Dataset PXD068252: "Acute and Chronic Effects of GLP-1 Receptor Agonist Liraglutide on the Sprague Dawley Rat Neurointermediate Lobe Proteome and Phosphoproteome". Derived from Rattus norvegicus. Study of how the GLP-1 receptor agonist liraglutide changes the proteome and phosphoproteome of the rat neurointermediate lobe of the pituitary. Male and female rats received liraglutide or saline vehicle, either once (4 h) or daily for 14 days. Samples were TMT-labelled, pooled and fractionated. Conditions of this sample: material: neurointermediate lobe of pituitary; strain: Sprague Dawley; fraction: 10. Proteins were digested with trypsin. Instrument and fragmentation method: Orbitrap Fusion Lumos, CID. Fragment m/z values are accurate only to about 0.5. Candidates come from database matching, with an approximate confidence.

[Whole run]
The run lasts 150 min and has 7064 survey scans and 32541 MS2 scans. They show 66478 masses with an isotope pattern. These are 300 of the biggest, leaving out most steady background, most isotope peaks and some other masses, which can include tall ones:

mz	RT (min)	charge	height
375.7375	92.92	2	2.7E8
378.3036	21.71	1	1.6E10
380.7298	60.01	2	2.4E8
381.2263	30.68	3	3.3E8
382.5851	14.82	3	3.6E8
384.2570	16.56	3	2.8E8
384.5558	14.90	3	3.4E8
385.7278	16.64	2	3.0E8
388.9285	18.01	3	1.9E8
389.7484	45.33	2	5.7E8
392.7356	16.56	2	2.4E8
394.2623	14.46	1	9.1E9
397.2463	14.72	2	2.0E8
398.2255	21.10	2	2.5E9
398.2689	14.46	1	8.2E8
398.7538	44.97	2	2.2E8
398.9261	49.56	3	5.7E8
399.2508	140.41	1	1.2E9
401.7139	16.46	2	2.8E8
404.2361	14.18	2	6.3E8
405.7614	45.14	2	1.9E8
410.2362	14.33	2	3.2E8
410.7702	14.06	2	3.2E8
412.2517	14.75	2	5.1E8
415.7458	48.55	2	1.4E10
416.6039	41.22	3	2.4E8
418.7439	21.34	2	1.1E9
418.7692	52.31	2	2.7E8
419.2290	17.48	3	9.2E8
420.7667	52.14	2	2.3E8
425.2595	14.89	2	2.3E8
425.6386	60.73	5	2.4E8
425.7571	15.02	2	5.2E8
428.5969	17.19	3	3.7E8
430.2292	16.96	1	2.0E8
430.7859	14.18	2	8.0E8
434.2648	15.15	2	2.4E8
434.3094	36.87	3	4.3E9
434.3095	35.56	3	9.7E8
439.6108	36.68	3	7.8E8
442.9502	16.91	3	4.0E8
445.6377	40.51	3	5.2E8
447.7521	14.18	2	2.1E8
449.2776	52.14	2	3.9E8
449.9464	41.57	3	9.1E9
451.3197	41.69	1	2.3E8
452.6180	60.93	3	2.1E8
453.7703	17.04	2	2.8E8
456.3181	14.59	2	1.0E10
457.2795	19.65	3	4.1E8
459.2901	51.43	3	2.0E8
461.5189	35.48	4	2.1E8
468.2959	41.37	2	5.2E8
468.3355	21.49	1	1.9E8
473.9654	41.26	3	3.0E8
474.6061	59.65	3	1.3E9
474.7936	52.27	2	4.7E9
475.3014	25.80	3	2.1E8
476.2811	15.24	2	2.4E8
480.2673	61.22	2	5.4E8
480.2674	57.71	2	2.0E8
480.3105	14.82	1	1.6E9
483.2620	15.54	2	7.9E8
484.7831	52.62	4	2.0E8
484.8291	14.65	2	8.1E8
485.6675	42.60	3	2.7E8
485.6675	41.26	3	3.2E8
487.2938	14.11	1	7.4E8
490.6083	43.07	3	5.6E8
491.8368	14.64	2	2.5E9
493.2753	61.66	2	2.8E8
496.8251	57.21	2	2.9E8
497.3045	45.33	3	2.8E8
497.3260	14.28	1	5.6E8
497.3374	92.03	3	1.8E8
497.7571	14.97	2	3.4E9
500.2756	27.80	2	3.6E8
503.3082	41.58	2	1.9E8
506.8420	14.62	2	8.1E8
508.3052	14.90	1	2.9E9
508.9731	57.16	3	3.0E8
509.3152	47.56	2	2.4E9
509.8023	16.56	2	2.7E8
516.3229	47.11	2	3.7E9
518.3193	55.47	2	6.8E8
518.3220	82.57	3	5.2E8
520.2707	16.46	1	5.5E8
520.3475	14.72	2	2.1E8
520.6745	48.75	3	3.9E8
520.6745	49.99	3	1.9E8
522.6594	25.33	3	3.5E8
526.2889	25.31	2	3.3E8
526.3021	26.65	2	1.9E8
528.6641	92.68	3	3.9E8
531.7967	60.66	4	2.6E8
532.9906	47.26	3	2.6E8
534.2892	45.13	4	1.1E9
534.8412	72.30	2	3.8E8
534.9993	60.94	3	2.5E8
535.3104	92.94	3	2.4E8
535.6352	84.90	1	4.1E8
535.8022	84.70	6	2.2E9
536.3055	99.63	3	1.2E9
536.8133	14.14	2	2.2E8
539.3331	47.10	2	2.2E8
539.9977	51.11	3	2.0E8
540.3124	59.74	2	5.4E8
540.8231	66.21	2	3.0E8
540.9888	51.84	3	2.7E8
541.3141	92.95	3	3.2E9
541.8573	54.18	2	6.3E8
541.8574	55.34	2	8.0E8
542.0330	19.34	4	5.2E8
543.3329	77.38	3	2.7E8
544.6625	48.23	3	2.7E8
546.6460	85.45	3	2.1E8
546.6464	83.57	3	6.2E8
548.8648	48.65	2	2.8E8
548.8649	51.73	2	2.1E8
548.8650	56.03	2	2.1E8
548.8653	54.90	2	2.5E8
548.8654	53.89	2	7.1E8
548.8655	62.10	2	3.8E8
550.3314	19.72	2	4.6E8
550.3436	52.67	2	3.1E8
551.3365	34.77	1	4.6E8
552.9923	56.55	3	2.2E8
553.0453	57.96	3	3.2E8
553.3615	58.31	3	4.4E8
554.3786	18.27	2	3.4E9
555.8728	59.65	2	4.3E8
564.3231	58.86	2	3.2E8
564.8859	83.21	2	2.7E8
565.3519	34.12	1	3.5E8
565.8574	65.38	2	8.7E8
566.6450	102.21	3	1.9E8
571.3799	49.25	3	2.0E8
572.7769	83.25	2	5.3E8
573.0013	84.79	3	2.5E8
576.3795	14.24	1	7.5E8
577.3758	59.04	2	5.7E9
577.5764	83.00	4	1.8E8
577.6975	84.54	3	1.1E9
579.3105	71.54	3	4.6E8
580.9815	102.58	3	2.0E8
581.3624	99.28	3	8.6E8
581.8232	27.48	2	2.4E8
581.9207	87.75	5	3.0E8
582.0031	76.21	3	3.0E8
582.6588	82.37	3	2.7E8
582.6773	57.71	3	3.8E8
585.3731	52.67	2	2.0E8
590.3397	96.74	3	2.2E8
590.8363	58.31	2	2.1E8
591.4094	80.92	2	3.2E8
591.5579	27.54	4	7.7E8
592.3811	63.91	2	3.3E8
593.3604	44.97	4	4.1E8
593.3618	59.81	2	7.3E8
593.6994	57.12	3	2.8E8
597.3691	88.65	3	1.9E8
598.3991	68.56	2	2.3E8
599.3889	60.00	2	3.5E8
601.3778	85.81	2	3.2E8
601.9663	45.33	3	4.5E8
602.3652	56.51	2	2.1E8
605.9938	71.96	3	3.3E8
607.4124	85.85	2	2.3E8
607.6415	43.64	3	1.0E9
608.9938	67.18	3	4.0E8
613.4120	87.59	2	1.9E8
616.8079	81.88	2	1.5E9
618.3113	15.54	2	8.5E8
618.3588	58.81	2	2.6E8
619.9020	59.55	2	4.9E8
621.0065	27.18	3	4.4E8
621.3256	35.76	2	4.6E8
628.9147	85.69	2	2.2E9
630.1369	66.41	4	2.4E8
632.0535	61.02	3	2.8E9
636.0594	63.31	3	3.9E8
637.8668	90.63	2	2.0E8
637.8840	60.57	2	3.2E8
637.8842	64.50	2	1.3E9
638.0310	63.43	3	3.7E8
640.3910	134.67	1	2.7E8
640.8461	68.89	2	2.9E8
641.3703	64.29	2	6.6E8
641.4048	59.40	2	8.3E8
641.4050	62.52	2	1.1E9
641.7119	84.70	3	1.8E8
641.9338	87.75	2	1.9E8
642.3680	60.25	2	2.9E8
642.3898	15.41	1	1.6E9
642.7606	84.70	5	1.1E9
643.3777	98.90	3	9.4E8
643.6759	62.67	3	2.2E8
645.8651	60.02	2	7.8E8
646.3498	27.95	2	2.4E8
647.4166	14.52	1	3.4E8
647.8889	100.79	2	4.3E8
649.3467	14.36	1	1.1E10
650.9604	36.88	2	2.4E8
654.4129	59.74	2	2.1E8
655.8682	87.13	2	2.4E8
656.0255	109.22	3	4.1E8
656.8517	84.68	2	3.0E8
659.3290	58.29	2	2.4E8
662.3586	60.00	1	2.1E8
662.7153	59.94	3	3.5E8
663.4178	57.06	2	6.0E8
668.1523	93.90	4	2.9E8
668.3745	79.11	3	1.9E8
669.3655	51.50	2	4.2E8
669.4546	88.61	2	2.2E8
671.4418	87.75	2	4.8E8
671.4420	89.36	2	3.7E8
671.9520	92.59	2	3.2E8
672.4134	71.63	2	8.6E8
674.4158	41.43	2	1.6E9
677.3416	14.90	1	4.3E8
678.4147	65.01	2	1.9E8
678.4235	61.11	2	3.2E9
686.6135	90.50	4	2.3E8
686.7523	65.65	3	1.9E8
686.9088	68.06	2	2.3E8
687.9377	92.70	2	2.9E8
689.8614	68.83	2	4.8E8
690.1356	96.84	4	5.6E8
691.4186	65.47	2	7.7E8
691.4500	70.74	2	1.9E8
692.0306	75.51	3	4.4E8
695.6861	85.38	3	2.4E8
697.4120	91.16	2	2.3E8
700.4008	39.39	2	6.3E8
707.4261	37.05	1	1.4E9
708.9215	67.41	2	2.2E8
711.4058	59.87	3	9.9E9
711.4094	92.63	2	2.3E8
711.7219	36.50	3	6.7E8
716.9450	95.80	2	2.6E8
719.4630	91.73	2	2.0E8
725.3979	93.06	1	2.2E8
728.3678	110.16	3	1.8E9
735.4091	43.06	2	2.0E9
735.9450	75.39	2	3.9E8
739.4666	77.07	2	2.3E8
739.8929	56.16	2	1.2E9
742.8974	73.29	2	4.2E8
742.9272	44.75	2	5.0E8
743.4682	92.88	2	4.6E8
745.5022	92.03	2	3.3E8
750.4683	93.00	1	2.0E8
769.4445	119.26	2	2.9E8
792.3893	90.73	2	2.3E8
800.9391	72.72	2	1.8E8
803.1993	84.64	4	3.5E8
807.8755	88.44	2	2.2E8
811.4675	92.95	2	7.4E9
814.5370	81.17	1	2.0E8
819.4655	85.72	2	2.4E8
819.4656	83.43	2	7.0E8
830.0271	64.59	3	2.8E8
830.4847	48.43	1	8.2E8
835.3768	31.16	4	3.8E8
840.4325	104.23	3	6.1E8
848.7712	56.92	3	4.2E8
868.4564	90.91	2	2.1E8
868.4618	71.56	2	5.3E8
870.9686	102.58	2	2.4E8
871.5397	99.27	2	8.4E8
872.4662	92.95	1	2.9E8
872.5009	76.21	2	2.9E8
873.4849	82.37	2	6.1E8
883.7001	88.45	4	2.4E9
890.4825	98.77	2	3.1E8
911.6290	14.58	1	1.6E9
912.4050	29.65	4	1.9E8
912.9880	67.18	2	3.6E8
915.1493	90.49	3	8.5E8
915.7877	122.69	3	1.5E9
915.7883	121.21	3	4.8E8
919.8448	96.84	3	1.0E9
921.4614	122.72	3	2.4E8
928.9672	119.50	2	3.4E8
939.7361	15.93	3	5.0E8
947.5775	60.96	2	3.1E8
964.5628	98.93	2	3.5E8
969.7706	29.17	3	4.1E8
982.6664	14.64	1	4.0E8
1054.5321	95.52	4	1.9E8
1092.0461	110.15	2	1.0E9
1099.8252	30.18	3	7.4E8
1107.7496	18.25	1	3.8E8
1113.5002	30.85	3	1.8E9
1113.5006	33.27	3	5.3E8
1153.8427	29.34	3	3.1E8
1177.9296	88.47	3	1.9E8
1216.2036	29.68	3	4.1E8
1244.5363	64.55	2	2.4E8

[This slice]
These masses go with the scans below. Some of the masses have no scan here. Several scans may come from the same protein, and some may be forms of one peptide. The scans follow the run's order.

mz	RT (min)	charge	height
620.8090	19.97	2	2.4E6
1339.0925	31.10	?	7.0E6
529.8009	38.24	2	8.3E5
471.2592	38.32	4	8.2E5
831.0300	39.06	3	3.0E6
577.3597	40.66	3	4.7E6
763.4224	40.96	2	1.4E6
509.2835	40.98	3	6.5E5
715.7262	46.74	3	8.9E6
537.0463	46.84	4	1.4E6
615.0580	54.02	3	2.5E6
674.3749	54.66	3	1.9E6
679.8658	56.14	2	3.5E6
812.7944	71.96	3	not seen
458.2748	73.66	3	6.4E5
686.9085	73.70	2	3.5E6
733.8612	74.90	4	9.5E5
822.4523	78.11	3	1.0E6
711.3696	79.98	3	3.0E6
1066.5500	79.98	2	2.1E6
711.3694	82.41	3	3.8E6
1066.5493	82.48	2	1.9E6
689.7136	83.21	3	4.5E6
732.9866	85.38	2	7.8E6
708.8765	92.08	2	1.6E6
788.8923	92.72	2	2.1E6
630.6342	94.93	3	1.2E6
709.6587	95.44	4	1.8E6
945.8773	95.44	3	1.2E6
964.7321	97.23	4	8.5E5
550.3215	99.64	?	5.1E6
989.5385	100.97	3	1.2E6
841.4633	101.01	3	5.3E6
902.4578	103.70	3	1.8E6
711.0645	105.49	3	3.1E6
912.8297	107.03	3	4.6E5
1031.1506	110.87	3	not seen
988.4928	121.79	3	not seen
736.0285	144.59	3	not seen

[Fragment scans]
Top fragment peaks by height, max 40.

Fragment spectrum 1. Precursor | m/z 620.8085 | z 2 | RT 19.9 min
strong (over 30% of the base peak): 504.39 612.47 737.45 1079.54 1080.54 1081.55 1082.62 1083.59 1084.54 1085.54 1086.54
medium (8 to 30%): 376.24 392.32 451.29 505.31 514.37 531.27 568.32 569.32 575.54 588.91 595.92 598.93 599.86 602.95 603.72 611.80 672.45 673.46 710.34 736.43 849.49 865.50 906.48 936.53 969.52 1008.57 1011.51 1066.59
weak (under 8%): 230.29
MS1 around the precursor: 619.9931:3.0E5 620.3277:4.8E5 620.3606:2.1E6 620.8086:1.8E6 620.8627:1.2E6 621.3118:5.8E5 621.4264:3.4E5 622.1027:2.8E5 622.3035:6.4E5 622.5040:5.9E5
Ranked matches:
#1 [+304.2071]-SGTC[+57.0215]PVC[+57.0215]R: 90%
Explained peaks: 392.32 -> b1, 531.27 -> y4, 611.80 -> prec-H2O++, 710.34 -> b4, 849.49 -> y7, 906.48 -> b6, 1066.59 -> b7

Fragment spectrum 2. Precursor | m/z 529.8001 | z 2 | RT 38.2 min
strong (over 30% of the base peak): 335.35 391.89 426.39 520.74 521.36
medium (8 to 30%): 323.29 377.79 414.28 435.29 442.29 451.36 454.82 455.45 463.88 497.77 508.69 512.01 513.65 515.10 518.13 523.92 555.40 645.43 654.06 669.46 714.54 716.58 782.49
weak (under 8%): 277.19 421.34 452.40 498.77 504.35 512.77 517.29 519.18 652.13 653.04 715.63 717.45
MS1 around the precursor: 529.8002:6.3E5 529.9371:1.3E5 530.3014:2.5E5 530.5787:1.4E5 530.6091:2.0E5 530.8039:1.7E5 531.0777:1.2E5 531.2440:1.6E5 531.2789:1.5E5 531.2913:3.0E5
Ranked matches:
#1 [+304.2071]-HLNLSGN: 98%
Explained peaks: 277.19 -> y3, 391.89 -> b4++, 414.28 -> a1, 442.29 -> b1, 504.35 -> y5, 520.74 -> prec-H2O++, 555.40 -> b2, 669.46 -> b3, 782.49 -> b4

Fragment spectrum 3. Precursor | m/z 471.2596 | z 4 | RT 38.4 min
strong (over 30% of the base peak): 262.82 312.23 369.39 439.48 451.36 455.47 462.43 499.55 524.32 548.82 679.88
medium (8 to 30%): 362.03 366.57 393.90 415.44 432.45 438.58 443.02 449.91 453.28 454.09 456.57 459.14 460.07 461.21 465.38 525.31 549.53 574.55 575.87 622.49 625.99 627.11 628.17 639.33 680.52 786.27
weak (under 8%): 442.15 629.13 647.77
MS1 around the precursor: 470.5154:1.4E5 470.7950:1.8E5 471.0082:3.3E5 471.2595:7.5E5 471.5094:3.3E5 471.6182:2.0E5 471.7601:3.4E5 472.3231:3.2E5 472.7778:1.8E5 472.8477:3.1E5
Ranked matches:
#1 [+304.2071]-K[+304.2071]PYVM[+15.9949]DPDHR: 99%
Explained peaks: 262.82 -> y4++ or y6+++, 312.23 -> y2, 369.39 -> b1++, 393.90 -> y6++, 499.55 -> b3++, 524.32 -> y4, 525.31 -> y4 M+1, 548.82 -> b4++, 622.49 -> b5++, 639.33 -> y5, 679.88 -> b6++, 786.27 -> y6 or b8++

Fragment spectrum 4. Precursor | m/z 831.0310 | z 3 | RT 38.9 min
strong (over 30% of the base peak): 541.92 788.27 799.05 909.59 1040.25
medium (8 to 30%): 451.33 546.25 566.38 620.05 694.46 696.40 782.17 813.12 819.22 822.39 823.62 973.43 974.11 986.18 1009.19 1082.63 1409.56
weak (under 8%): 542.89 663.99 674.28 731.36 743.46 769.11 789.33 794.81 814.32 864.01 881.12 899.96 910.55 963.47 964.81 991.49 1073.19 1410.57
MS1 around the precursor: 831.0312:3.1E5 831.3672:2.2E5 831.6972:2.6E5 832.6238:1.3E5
Ranked matches:
#1 [+42.0106]-SGC[+57.0215]QAQGDC[+57.0215]C[+57.0215]SRPYGAQDK[+304.2071]: 99%
Explained peaks: 451.33 -> y1, 541.92 -> y7++, 546.25 -> b5, 566.38 -> y2, 620.05 -> y8++, 674.28 -> b6, 694.46 -> y3, 696.40 -> b12-H2O++, 731.36 -> b7, 743.46 -> y10++, 769.11 -> y17+++, 788.27 -> y18+++, 822.39 -> y5, 864.01 -> b15++, 881.12 -> y12++, 909.59 -> y13++, 963.47 -> b17++, 973.43 -> y14++, 1009.19 -> y15++, 1073.19 -> y16++, 1082.63 -> y7, 1409.56 -> b12, 1410.57 -> b12 M+1

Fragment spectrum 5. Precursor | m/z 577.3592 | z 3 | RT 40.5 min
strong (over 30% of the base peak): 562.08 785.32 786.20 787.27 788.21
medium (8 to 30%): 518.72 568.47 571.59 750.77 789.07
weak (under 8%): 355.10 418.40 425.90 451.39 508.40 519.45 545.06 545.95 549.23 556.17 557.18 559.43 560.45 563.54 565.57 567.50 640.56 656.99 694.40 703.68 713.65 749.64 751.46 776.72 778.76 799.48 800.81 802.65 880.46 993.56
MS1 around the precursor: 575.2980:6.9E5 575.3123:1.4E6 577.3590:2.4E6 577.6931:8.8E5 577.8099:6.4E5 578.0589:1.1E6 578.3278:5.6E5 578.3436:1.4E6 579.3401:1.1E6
Ranked matches:
#1 [+304.2071]-LK[+304.2071]GENEK[+304.2071]: 90%
Explained peaks: 418.40 -> b1, 451.39 -> y1, 518.72 -> b4++, 571.59 -> prec-H2O+++, 640.56 -> b6++, 656.99 -> y6++, 694.40 -> y3, 880.46 -> y5

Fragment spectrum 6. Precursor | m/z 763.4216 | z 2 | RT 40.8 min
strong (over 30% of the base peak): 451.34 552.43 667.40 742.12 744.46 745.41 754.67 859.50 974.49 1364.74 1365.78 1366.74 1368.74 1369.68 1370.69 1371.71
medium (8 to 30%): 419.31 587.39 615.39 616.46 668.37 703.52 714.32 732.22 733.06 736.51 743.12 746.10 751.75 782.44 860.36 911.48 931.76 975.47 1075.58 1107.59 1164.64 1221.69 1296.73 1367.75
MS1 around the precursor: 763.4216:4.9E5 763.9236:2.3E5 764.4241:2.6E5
Ranked matches:
#1 [+304.2071]-GGPVEDDTK[+304.2071]: 99%
Explained peaks: 419.31 -> b2, 451.34 -> y1, 552.43 -> y2, 587.39 -> a4, 615.39 -> b4, 616.46 -> b4 M+1, 667.40 -> y3, 668.37 -> y3 M+1, 744.46 -> b5, 754.67 -> prec-H2O++, 782.44 -> y4, 859.50 -> b6, 860.36 -> b6 M+1, 911.48 -> y5, 974.49 -> b7, 975.47 -> b7 M+1, 1075.58 -> b8, 1107.59 -> y7, 1164.64 -> y8

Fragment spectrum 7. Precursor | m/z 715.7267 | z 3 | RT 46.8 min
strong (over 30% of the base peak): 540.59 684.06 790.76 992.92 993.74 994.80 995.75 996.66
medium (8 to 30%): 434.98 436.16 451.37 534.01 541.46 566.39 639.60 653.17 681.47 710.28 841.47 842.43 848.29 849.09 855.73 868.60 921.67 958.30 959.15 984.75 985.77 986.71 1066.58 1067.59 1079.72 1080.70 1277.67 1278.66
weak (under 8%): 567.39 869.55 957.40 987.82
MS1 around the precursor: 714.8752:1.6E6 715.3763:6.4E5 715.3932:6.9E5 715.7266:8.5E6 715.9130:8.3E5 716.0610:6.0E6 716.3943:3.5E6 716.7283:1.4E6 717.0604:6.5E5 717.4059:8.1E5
Ranked matches:
#1 [+304.2071]-MK[+304.2071]PNPQC[+57.0215]DDK[+304.2071]: 99%
Explained peaks: 434.98 -> b2++, 451.37 -> y1, 534.01 -> y6++, 540.59 -> b4++, 566.39 -> y2, 567.39 -> y2 M+1, 639.60 -> y8++, 653.17 -> b6++, 681.47 -> y3, 790.76 -> b8++, 841.47 -> y4, 842.43 -> y4 M+1, 848.29 -> b9++, 855.73 -> y9++, 868.60 -> b2, 869.55 -> b2 M+1, 1066.58 -> y6, 1067.59 -> y6 M+1, 1079.72 -> b4, 1277.67 -> y8

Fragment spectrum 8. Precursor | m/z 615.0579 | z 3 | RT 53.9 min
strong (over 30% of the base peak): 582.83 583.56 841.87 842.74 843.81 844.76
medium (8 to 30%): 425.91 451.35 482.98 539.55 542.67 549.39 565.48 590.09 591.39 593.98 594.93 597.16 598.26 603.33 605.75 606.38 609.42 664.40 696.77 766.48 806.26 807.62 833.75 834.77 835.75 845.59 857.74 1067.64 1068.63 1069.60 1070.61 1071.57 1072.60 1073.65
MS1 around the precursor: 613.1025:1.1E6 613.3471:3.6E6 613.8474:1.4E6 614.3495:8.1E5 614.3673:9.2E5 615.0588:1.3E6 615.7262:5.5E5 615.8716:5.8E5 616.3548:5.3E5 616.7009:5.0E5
Ranked matches:
#1 [+304.2071]-K[+304.2071]INLSNNK[+304.2071]: 98%
Explained peaks: 425.91 -> b2++, 451.35 -> y1, 482.98 -> b3++, 539.55 -> b4++, 565.48 -> y2, 582.83 -> b5++, 609.42 -> prec-H2O+++, 766.48 -> y4

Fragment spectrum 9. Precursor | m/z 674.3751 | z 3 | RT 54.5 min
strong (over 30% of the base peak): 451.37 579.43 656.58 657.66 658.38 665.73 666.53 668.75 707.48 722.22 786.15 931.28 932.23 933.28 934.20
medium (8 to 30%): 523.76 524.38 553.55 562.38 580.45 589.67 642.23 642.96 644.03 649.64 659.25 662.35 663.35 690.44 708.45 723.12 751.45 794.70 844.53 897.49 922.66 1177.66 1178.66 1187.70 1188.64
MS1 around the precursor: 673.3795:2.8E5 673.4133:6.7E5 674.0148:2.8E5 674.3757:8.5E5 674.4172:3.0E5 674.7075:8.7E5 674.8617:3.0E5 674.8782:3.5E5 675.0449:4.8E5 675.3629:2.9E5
Ranked matches:
#1 [+304.2071]-EMSVLQNAHQQK[+304.2071]: 99%
Explained peaks: 451.37 -> y1, 562.38 -> y2-NH3, 579.43 -> y2, 580.45 -> y2 M+1, 589.67 -> b8++, 657.66 -> b9++, 668.75 -> prec-H2O+++, 690.44 -> y3-NH3, 707.48 -> y3, 708.45 -> y3 M+1, 722.22 -> b10++, 751.45 -> b4, 786.15 -> b11++, 794.70 -> y11++, 844.53 -> y4, 897.49 -> y5-H2O, 1177.66 -> b8

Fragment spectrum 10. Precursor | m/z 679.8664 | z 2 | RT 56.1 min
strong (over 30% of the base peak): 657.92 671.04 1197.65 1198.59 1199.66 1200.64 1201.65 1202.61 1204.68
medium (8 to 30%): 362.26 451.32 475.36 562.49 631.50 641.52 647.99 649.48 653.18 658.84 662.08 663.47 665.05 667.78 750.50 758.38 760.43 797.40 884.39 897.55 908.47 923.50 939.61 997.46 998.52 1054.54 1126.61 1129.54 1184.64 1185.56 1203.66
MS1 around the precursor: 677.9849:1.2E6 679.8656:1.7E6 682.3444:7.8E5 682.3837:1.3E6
Ranked matches:
#1 [+304.2071]-GLSSTFTGER: 99%
Explained peaks: 362.26 -> b1, 475.36 -> b2, 562.49 -> b3, 631.50 -> b4-H2O, 649.48 -> b4, 671.04 -> prec-H2O++, 750.50 -> b5, 797.40 -> y7, 884.39 -> y8, 897.55 -> b6, 997.46 -> y9, 998.52 -> b7, 1184.64 -> b9, 1185.56 -> b9 M+1

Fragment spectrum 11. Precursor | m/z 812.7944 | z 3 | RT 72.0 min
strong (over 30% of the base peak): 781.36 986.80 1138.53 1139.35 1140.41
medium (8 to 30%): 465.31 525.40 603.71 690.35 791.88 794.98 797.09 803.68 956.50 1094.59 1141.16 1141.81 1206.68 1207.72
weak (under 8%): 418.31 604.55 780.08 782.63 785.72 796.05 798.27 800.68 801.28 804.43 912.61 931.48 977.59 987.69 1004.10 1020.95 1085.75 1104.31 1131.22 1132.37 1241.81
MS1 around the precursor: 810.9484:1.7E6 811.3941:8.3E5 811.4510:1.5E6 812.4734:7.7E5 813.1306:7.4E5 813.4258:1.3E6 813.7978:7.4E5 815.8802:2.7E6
Ranked matches:
#1 [+304.2071]-C[+57.0215]PQLQYTGVQK[+304.2071]PGPVR: 99%
Explained peaks: 465.31 -> b1, 525.40 -> y5, 690.35 -> b3, 803.68 -> b4, 931.48 -> b5, 956.50 -> b11++, 977.59 -> y15-H2O++, 986.80 -> y15++, 1085.75 -> y7, 1094.59 -> b6, 1241.81 -> y9

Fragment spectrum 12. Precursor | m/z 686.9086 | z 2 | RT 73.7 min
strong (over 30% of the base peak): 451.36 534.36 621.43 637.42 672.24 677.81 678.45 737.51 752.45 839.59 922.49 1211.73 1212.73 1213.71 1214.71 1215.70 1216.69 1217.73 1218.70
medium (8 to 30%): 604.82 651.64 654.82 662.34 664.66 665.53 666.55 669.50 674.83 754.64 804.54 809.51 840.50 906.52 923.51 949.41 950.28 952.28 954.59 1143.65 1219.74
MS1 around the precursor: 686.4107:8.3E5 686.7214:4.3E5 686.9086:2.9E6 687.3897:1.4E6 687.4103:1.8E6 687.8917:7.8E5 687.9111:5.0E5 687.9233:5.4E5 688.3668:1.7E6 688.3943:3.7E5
Ranked matches:
#1 [+304.2071]-NDFAGLK[+304.2071]: 95%
Explained peaks: 451.36 -> y1, 534.36 -> b2, 621.43 -> y3, 677.81 -> prec-H2O++, 752.45 -> b4, 809.51 -> b5, 839.59 -> y5, 840.50 -> y5 M+1, 922.49 -> b6, 923.51 -> b6 M+1, 954.59 -> y6

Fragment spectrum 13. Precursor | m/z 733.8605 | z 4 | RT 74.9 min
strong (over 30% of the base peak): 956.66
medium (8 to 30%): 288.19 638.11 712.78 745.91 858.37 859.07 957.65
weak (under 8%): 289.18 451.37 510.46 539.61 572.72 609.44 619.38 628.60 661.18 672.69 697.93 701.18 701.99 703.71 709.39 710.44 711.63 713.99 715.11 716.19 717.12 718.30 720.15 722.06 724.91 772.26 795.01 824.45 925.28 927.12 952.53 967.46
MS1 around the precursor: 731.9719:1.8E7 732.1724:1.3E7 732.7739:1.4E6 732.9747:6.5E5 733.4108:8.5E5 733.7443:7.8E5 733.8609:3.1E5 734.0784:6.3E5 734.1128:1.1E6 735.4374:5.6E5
Ranked matches:
#1 [+304.2071]-QGEERDPEVELEHQQC[+57.0215]LAAFSR: 90%
Explained peaks: 619.38 -> b3, 824.45 -> y7, 858.37 -> b12++, 927.12 -> b13++, 952.53 -> y8

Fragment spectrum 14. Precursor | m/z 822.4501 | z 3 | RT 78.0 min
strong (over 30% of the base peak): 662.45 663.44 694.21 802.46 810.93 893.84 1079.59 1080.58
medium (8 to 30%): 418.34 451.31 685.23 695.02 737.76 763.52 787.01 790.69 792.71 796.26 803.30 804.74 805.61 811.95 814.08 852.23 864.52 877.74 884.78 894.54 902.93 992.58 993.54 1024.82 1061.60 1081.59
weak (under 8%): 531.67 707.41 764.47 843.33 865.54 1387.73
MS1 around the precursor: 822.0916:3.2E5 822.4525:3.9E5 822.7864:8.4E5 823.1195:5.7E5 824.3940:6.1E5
Ranked matches:
#1 [+304.2071]-LPSDSSTSPPLSQTTPNK[+304.2071]: 90%
Explained peaks: 418.34 -> b1, 451.31 -> y1, 662.45 -> y3, 663.44 -> y3 M+1, 694.21 -> y10++ or b11++, 737.76 -> y11++ or b12++, 763.52 -> y4, 764.47 -> y4 M+1, 792.71 -> b13-H2O++, 852.23 -> b14++, 864.52 -> y5, 865.54 -> y5 M+1, 893.84 -> b15-H2O++, 902.93 -> b15++, 992.58 -> y6 or b7, 1024.82 -> y17++, 1061.60 -> b8-H2O or y7-H2O, 1079.59 -> y7 or b8

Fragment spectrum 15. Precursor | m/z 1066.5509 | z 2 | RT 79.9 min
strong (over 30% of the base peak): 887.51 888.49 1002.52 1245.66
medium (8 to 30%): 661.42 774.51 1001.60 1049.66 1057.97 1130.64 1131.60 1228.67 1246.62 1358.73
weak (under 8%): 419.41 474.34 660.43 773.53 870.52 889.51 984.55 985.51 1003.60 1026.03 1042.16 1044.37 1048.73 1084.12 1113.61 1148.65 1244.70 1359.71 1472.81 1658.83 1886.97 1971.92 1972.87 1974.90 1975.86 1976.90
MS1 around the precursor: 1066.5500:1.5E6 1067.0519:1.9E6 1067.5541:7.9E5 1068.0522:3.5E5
Ranked matches:
#1 [+304.2071]-NQNINLEN[+0.9840]NLGEVEAR: 99%
Explained peaks: 419.41 -> b1, 474.34 -> y4, 660.43 -> y6, 661.42 -> b3, 773.53 -> y7, 774.51 -> b4, 887.51 -> y8, 1001.60 -> b6, 1002.52 -> y9, 1003.60 -> y9 M+1, 1130.64 -> b7, 1131.60 -> y10, 1228.67 -> b8-NH3, 1244.70 -> y11, 1245.66 -> b8, 1246.62 -> b8 M+1, 1358.73 -> y12, 1359.71 -> b9, 1472.81 -> b10, 1658.83 -> b12, 1886.97 -> b14

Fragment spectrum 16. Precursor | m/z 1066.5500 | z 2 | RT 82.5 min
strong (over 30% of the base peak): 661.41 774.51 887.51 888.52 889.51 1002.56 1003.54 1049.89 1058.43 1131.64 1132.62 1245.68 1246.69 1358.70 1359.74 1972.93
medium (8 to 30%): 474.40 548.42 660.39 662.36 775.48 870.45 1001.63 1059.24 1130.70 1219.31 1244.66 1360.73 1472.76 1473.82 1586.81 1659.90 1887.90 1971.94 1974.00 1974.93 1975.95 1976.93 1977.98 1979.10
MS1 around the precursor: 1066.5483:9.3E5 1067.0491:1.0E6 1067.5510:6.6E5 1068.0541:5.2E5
Same precursor as scan 15, but 3 min later. The peaks in common include scan 15's b10, y4, y6, y8, y9, y10, y11 and y12.
Ranked matches:
#1 [+304.2071]-NQNINLEN[+0.9840]NLGEVEAR: 95%
Explained peaks: 474.40 -> y4, 660.39 -> y6, 661.41 -> b3, 774.51 -> b4, 870.45 -> b5-H2O or y8-NH3, 887.51 -> y8, 1001.63 -> b6, 1002.56 -> y9, 1003.54 -> y9 M+1, 1058.43 -> prec-NH3++, 1130.70 -> b7, 1131.64 -> y10, 1132.62 -> y10 M+1, 1244.66 -> y11, 1245.68 -> b8, 1358.70 -> y12, 1359.74 -> b9, 1360.73 -> b9 M+1, 1472.76 -> b10, 1473.82 -> b10 M+1

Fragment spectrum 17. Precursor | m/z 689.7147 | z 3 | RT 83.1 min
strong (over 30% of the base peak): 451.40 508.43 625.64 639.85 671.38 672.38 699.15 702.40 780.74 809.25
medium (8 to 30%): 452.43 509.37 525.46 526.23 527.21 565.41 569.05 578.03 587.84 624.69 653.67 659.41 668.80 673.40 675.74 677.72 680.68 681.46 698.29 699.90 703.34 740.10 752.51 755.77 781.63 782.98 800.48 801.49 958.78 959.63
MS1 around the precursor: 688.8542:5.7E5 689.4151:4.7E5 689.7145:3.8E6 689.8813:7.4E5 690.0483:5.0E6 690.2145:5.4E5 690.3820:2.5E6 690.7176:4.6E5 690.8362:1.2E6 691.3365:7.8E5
Ranked matches:
#1 [+304.2071]-GPTVSASYSLEYGK[+304.2071]: 90%
Explained peaks: 451.40 -> y1, 452.43 -> y1 M+1, 508.43 -> y2, 509.37 -> y2 M+1, 525.46 -> b8-H2O++, 578.03 -> b9++, 625.64 -> y8++ or b10-H2O++, 659.41 -> b4, 671.38 -> y3, 699.15 -> b11++, 780.74 -> b12++, 800.48 -> y4, 801.49 -> y4 M+1, 809.25 -> b13++

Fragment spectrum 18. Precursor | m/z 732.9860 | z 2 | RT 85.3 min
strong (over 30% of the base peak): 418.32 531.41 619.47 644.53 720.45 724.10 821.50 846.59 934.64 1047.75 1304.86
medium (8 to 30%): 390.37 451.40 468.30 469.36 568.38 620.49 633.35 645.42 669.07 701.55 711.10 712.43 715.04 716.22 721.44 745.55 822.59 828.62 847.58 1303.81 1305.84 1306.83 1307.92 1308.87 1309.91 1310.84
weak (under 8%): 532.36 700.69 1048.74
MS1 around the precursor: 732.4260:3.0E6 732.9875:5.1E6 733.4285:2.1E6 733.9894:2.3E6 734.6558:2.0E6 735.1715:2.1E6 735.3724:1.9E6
Ranked matches:
#1 [+304.2071]-LLLTTPAK[+304.2071]: 95%
Explained peaks: 390.37 -> a1, 418.32 -> b1, 451.40 -> y1, 531.41 -> b2, 532.36 -> b2 M+1, 619.47 -> y3, 620.49 -> y3 M+1, 644.53 -> b3, 645.42 -> b3 M+1, 720.45 -> y4, 721.44 -> y4 M+1, 724.10 -> prec-H2O++, 745.55 -> b4, 821.50 -> y5, 822.59 -> y5 M+1, 828.62 -> b5-H2O, 846.59 -> b5, 847.58 -> b5 M+1, 934.64 -> y6, 1047.75 -> y7, 1048.74 -> y7 M+1

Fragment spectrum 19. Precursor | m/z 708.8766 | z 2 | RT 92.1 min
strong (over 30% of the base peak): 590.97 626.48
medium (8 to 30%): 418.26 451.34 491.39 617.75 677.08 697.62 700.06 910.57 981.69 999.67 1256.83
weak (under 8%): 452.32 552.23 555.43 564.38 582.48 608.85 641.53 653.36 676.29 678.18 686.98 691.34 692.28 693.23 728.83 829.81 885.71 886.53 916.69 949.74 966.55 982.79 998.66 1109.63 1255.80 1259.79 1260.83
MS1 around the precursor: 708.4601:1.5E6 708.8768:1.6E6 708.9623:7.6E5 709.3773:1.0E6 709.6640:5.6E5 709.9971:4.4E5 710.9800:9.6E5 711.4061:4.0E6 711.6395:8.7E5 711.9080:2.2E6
Ranked matches:
#1 [+304.2071]-YSIQNAQAAF: 90%
Explained peaks: 418.26 -> y4-H2O, 555.43 -> b2, 700.06 -> prec-H2O++, 910.57 -> b5, 949.74 -> y9, 981.69 -> b6, 982.79 -> b6 M+1, 1109.63 -> b7

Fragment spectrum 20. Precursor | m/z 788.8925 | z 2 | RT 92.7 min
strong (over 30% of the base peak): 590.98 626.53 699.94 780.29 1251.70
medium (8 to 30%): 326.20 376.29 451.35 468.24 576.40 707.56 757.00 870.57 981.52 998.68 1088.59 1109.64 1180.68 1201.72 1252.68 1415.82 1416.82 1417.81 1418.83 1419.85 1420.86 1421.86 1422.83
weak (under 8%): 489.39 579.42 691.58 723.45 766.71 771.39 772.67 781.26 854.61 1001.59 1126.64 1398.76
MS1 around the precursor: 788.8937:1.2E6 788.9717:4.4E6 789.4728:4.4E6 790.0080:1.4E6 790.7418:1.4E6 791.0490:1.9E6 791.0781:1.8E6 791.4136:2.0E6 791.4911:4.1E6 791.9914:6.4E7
Ranked matches:
#1 [+304.2071]-YSIQNAQAAFC[+57.0215]: 99%
Explained peaks: 326.20 -> y2, 468.24 -> y4 or b1, 780.29 -> prec-H2O++, 981.52 -> b6, 1109.64 -> b7 or y10, 1180.68 -> b8, 1251.70 -> b9, 1252.68 -> b9 M+1, 1398.76 -> b10

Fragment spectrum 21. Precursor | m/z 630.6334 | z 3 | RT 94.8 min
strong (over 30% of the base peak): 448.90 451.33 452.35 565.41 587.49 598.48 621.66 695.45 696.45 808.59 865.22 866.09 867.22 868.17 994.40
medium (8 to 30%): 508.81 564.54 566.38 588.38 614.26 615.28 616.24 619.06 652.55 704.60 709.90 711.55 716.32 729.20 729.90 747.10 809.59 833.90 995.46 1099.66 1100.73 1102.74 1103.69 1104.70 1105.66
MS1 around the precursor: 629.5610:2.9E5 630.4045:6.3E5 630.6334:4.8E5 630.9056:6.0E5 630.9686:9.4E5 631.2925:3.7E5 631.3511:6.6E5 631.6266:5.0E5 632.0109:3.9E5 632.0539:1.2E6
Ranked matches: no peptide assigned

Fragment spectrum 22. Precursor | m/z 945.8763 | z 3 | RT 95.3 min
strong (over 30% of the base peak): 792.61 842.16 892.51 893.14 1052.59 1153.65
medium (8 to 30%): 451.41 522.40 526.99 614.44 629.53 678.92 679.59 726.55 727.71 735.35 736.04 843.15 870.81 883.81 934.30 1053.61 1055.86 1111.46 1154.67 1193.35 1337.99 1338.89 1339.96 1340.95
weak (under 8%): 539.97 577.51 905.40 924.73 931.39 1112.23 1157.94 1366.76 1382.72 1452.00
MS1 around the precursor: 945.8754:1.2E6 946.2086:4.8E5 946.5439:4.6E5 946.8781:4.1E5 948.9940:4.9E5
Ranked matches:
#1 [+304.2071]-K[+304.2071]VYEEVLNVTPNDGFAK[+304.2071]: 99%
Explained peaks: 451.41 -> y1, 522.40 -> y2, 526.99 -> y7++, 577.51 -> y8++, 629.53 -> b5++, 678.92 -> b6++, 726.55 -> y4, 735.35 -> b7++, 792.61 -> b8++, 842.16 -> b9++, 883.81 -> b10-H2O++, 892.51 -> b10++, 1052.59 -> y7, 1053.61 -> y7 M+1, 1055.86 -> b13++, 1153.65 -> y8, 1154.67 -> y8 M+1, 1157.94 -> b15++, 1193.35 -> b16++, 1366.76 -> y10, 1452.00 -> b7-H2O

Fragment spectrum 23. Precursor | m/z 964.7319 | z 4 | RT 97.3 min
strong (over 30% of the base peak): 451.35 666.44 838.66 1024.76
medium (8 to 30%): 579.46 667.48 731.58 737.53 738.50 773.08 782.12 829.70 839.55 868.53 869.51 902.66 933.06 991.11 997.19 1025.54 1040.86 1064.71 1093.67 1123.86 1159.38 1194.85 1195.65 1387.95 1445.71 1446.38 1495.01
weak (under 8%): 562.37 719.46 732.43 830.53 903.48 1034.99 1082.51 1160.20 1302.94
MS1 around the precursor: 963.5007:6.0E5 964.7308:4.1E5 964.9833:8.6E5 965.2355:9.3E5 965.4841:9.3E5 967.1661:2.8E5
Ranked matches:
#1 [+304.2071]-DRPSESDELQTIQEDPTAASEGLDVMASQK[+304.2071]: 99%
Explained peaks: 451.35 -> y1, 562.37 -> y2-NH3, 579.46 -> y2, 666.44 -> y3, 719.46 -> y4-H2O, 731.58 -> b10++, 737.53 -> y4, 738.50 -> y4 M+1, 782.12 -> b11++, 838.66 -> b12++, 868.53 -> y5, 869.51 -> y5 M+1, 902.66 -> b13++, 1024.76 -> b15++, 1123.86 -> b17++, 1159.38 -> b18++, 1194.85 -> b19++, 1302.94 -> b21++, 1387.95 -> b23++, 1495.01 -> b25++

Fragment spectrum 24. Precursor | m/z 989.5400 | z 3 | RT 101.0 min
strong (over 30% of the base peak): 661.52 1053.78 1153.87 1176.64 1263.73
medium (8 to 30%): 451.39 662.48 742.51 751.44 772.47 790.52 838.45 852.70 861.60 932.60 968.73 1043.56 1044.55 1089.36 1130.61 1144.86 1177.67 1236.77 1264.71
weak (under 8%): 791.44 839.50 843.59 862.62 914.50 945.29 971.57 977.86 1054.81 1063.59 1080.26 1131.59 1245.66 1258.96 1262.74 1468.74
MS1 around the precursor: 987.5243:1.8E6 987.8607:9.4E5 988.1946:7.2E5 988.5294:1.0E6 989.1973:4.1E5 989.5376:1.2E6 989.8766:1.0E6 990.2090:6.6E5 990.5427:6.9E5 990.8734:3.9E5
Ranked matches:
#1 [+304.2071]-LDSMSPQLSPGSSLTTQAAEPLK[+304.2071]: 99%
Explained peaks: 451.39 -> y1, 661.52 -> y3, 662.48 -> y3 M+1, 751.44 -> b4, 772.47 -> y4-H2O, 790.52 -> y4, 791.44 -> y4 M+1, 838.45 -> b5, 839.50 -> b5 M+1, 852.70 -> y14++, 861.60 -> y5, 862.62 -> y5 M+1, 932.60 -> y6, 1043.56 -> y7-NH3, 1044.55 -> y7-NH3 M+1, 1053.78 -> b18++, 1063.59 -> b7, 1080.26 -> b19-H2O++, 1089.36 -> b19++, 1144.86 -> b20-H2O++, 1153.87 -> b20++, 1176.64 -> b8, 1177.67 -> b8 M+1, 1258.96 -> b22++, 1262.74 -> y9, 1263.73 -> b9, 1264.71 -> b9 M+1

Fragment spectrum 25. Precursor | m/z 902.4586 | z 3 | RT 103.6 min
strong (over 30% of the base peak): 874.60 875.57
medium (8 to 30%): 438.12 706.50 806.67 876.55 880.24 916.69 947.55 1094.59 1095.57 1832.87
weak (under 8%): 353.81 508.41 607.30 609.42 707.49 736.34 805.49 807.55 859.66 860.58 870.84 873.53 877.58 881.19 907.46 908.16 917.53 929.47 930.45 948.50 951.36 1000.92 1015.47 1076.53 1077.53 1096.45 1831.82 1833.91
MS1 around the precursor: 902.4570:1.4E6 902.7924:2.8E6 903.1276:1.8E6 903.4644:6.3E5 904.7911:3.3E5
Ranked matches:
#1 YSIQNAQAAFC[+57.0215]FSETIPAPTGK[+304.2071]: 90%
Explained peaks: 353.81 -> y4++, 438.12 -> y6++, 508.41 -> y2, 609.42 -> y3, 706.50 -> y4, 707.49 -> y4 M+1, 805.49 -> b7, 806.67 -> y12++, 874.60 -> y6, 875.57 -> y6 M+1, 880.24 -> y13++, 907.46 -> b16-H2O++, 916.69 -> b16++, 929.47 -> b9-H2O, 930.45 -> b9-NH3, 947.55 -> b9, 948.50 -> b9 M+1, 951.36 -> y15++, 1076.53 -> b10-H2O, 1077.53 -> b10-NH3, 1094.59 -> b10, 1095.57 -> b10 M+1, 1831.82 -> b16

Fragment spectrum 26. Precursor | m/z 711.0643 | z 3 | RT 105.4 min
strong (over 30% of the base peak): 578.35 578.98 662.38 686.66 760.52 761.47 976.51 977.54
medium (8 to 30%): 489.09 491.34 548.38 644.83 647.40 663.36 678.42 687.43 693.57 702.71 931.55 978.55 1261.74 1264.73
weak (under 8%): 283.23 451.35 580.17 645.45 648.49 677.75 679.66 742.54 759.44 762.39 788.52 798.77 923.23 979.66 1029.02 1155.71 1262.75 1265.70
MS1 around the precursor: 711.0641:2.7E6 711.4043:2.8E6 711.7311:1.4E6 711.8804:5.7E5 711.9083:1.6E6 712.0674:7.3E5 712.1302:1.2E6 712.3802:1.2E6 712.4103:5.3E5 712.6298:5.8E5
Ranked matches:
#1 [+304.2071]-GLTAIPANLPETMTEIR: 60%
Explained peaks: 489.09 -> y8++, 548.38 -> a3, 578.35 -> b9++, 647.40 -> b4, 648.49 -> b4 M+1, 686.66 -> y12++, 760.52 -> b5, 761.47 -> b5 M+1, 976.51 -> y8, 1155.71 -> b9

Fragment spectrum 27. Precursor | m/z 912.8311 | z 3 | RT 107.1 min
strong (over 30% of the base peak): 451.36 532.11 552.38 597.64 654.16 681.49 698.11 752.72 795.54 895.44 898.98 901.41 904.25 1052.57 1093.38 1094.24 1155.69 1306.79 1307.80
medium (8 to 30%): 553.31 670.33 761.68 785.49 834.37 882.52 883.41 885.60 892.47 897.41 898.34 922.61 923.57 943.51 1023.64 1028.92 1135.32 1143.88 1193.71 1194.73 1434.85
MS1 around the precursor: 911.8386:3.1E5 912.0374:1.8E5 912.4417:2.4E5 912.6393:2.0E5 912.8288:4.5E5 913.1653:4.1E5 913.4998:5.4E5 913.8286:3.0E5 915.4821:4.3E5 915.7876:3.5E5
Ranked matches:
#1 [+304.2071]-LQVNYTGLIQSYEQNETK[+304.2071]: 99%
Explained peaks: 451.36 -> y1, 552.38 -> y2, 553.31 -> y2 M+1, 654.16 -> b9++, 681.49 -> y3, 752.72 -> b11-H2O++, 761.68 -> b11++, 795.54 -> y4, 922.61 -> b5, 923.57 -> y5, 1023.64 -> b6, 1028.92 -> b15++, 1052.57 -> y6, 1093.38 -> b16++, 1143.88 -> b17++, 1193.71 -> b8, 1194.73 -> b8 M+1, 1306.79 -> b9, 1307.80 -> b9 M+1, 1434.85 -> b10

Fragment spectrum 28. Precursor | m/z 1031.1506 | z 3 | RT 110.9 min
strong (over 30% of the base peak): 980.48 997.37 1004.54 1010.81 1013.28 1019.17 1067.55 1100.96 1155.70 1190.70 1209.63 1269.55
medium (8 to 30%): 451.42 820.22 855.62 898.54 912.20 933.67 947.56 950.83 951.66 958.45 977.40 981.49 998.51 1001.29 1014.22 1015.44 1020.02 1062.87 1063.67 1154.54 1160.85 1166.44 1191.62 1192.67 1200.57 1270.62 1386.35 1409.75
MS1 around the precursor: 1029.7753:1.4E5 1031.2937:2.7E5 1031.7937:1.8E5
Ranked matches:
#1 [+304.2071]-LLEDGDDFSLNDALDSSN[+0.9840]SM[+15.9949]QTVQR: 50%
#2 [+304.2071]-LLEDGDDFSLNDALDSSNSM[+15.9949]Q[+0.9840]TVQR: 15%
#3 [+304.2071]-LLEDGDDFSLNDALDSSNSM[+15.9949]QTVQ[+0.9840]R: 15%
The fragments leave the site open.
Explained peaks for the leading candidate: 820.22 -> b12++, 855.62 -> b13++, 898.54 -> y16++, 912.20 -> b14++, 947.56 -> b6, 980.48 -> y8, 981.49 -> y8 M+1, 1013.28 -> b16++, 1067.55 -> y9, 1154.54 -> y10, 1209.63 -> b8, 1269.55 -> y11, 1270.62 -> y11 M+1, 1386.35 -> b23-H2O++, 1409.75 -> b10

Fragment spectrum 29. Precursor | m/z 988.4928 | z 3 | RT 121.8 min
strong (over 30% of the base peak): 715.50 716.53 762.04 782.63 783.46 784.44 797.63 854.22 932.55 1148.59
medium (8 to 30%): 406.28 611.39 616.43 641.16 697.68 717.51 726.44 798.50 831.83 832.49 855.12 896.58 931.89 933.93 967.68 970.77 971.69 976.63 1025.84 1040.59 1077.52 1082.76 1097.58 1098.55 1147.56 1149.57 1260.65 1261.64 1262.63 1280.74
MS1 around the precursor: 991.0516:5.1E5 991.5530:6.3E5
Ranked matches:
#1 [+304.2071]-NLQTC[+57.0215]MEVLEALC[+57.0215]GGSLGDC[+57.0215]K[+304.2071]: 90%
Explained peaks: 611.39 -> y2, 726.44 -> y3, 762.04 -> b10++, 783.46 -> y4, 784.44 -> y4 M+1, 797.63 -> b11++, 854.22 -> b12++, 896.58 -> y5, 933.93 -> b13++, 1040.59 -> y7, 1097.58 -> y8, 1098.55 -> y8 M+1, 1280.74 -> b8

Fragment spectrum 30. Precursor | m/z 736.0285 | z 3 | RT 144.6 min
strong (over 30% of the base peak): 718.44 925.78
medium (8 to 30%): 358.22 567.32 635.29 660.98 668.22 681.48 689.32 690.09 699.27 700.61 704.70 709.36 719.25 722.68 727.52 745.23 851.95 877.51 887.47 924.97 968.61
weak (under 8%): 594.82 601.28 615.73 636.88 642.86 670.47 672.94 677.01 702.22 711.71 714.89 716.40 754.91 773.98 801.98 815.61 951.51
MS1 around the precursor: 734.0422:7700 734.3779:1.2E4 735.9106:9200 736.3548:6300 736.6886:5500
Ranked matches: no reliable match

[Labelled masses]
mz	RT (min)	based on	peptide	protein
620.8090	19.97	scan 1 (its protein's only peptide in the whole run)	[+304.2071]-SGTC[+57.0215]PVC[+57.0215]R	Pja2 (rests on one peptide)
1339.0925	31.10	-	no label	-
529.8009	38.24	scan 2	[+304.2071]-HLNLSGN	Anp32a (or a close relative)
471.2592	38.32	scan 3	[+304.2071]-K[+304.2071]PYVM[+15.9949]DPDHR	Ap3b2
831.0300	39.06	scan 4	[+42.0106]-SGC[+57.0215]QAQGDC[+57.0215]C[+57.0215]SRPYGAQDK[+304.2071]	Apip
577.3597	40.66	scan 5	[+304.2071]-LK[+304.2071]GENEK[+304.2071]	Trip11
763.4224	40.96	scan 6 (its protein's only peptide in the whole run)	[+304.2071]-GGPVEDDTK[+304.2071]	Gnl2 (rests on one peptide)
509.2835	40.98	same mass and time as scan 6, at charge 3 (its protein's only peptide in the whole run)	[+304.2071]-GGPVEDDTK[+304.2071]	Gnl2 (rests on one peptide)
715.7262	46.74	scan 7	[+304.2071]-MK[+304.2071]PNPQC[+57.0215]DDK[+304.2071]	Uba5
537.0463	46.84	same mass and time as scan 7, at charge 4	[+304.2071]-MK[+304.2071]PNPQC[+57.0215]DDK[+304.2071]	Uba5
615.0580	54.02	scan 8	[+304.2071]-K[+304.2071]INLSNNK[+304.2071]	Slit1 (or a close relative)
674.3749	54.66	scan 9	[+304.2071]-EMSVLQNAHQQK[+304.2071]	Trip11
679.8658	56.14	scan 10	[+304.2071]-GLSSTFTGER	Mmab
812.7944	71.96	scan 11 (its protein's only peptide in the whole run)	[+304.2071]-C[+57.0215]PQLQYTGVQK[+304.2071]PGPVR	Ltbp3 (rests on one peptide)
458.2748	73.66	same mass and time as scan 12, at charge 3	[+304.2071]-NDFAGLK[+304.2071]	Slit1
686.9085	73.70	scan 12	[+304.2071]-NDFAGLK[+304.2071]	Slit1
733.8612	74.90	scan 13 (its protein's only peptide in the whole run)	[+304.2071]-QGEERDPEVELEHQQC[+57.0215]LAAFSR	Naa35 (rests on one peptide)
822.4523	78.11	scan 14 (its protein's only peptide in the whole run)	[+304.2071]-LPSDSSTSPPLSQTTPNK[+304.2071]	Eya3 (rests on one peptide)
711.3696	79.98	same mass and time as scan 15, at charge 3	[+304.2071]-NQNINLEN[+0.9840]NLGEVEAR	Krt18 (or a close relative)
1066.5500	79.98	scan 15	[+304.2071]-NQNINLEN[+0.9840]NLGEVEAR	Krt18 (or a close relative)
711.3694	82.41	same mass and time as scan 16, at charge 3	[+304.2071]-NQNINLEN[+0.9840]NLGEVEAR	Krt18 (or a close relative)
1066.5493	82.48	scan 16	[+304.2071]-NQNINLEN[+0.9840]NLGEVEAR	Krt18 (or a close relative)
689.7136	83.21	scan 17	[+304.2071]-GPTVSASYSLEYGK[+304.2071]	Aprt
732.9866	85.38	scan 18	[+304.2071]-LLLTTPAK[+304.2071]	Slit1
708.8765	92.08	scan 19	[+304.2071]-YSIQNAQAAF	Gh1
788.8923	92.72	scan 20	[+304.2071]-YSIQNAQAAFC[+57.0215]	Gh1
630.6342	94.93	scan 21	no label	-
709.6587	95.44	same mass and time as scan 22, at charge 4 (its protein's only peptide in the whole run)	[+304.2071]-K[+304.2071]VYEEVLNVTPNDGFAK[+304.2071]	Asph (rests on one peptide)
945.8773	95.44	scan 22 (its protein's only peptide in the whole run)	[+304.2071]-K[+304.2071]VYEEVLNVTPNDGFAK[+304.2071]	Asph (rests on one peptide)
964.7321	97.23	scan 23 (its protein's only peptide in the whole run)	[+304.2071]-DRPSESDELQTIQEDPTAASEGLDVMASQK[+304.2071]	Mbp (rests on one peptide)
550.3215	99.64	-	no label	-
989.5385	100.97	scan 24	[+304.2071]-LDSMSPQLSPGSSLTTQAAEPLK[+304.2071]	Trip11
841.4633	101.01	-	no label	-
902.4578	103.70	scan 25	YSIQNAQAAFC[+57.0215]FSETIPAPTGK[+304.2071]	Gh1
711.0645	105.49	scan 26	[+304.2071]-GLTAIPANLPETMTEIR (uncertain)	Slit1, if the peptide is right
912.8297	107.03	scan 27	[+304.2071]-LQVNYTGLIQSYEQNETK[+304.2071]	Trip11
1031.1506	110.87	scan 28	[+304.2071]-LLEDGDDFSLNDALDSSN[+0.9840]SM[+15.9949]QTVQR (uncertain)	Krt18 (or a close relative), if the peptide is right
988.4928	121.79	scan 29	[+304.2071]-NLQTC[+57.0215]MEVLEALC[+57.0215]GGSLGDC[+57.0215]K[+304.2071]	Naa15
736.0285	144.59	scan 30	no label	-

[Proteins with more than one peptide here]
- Scans 5, 9, 24 and 27: 4 peptides of Thyroid hormone receptor interactor 11 (Trip11, A0A8I5ZKA2). These scans cover residues 233-244, 1223-1240, 1269-1291 and 1421-1427 of its 1914 residues.
- Scans 8, 12 and 18: 3 peptides of Slit homolog 1 protein (Slit1, O88279). These scans cover residues 79-85, 569-576 and 903-910 of its 1531 residues. 1 of the peptides could also come from a close relative. Scan 26 may belong here too.
- Scans 19, 20 and 25: 3 peptides of Somatotropin (Gh1, P01244). These scans cover residues 68-89 of its 216 residues.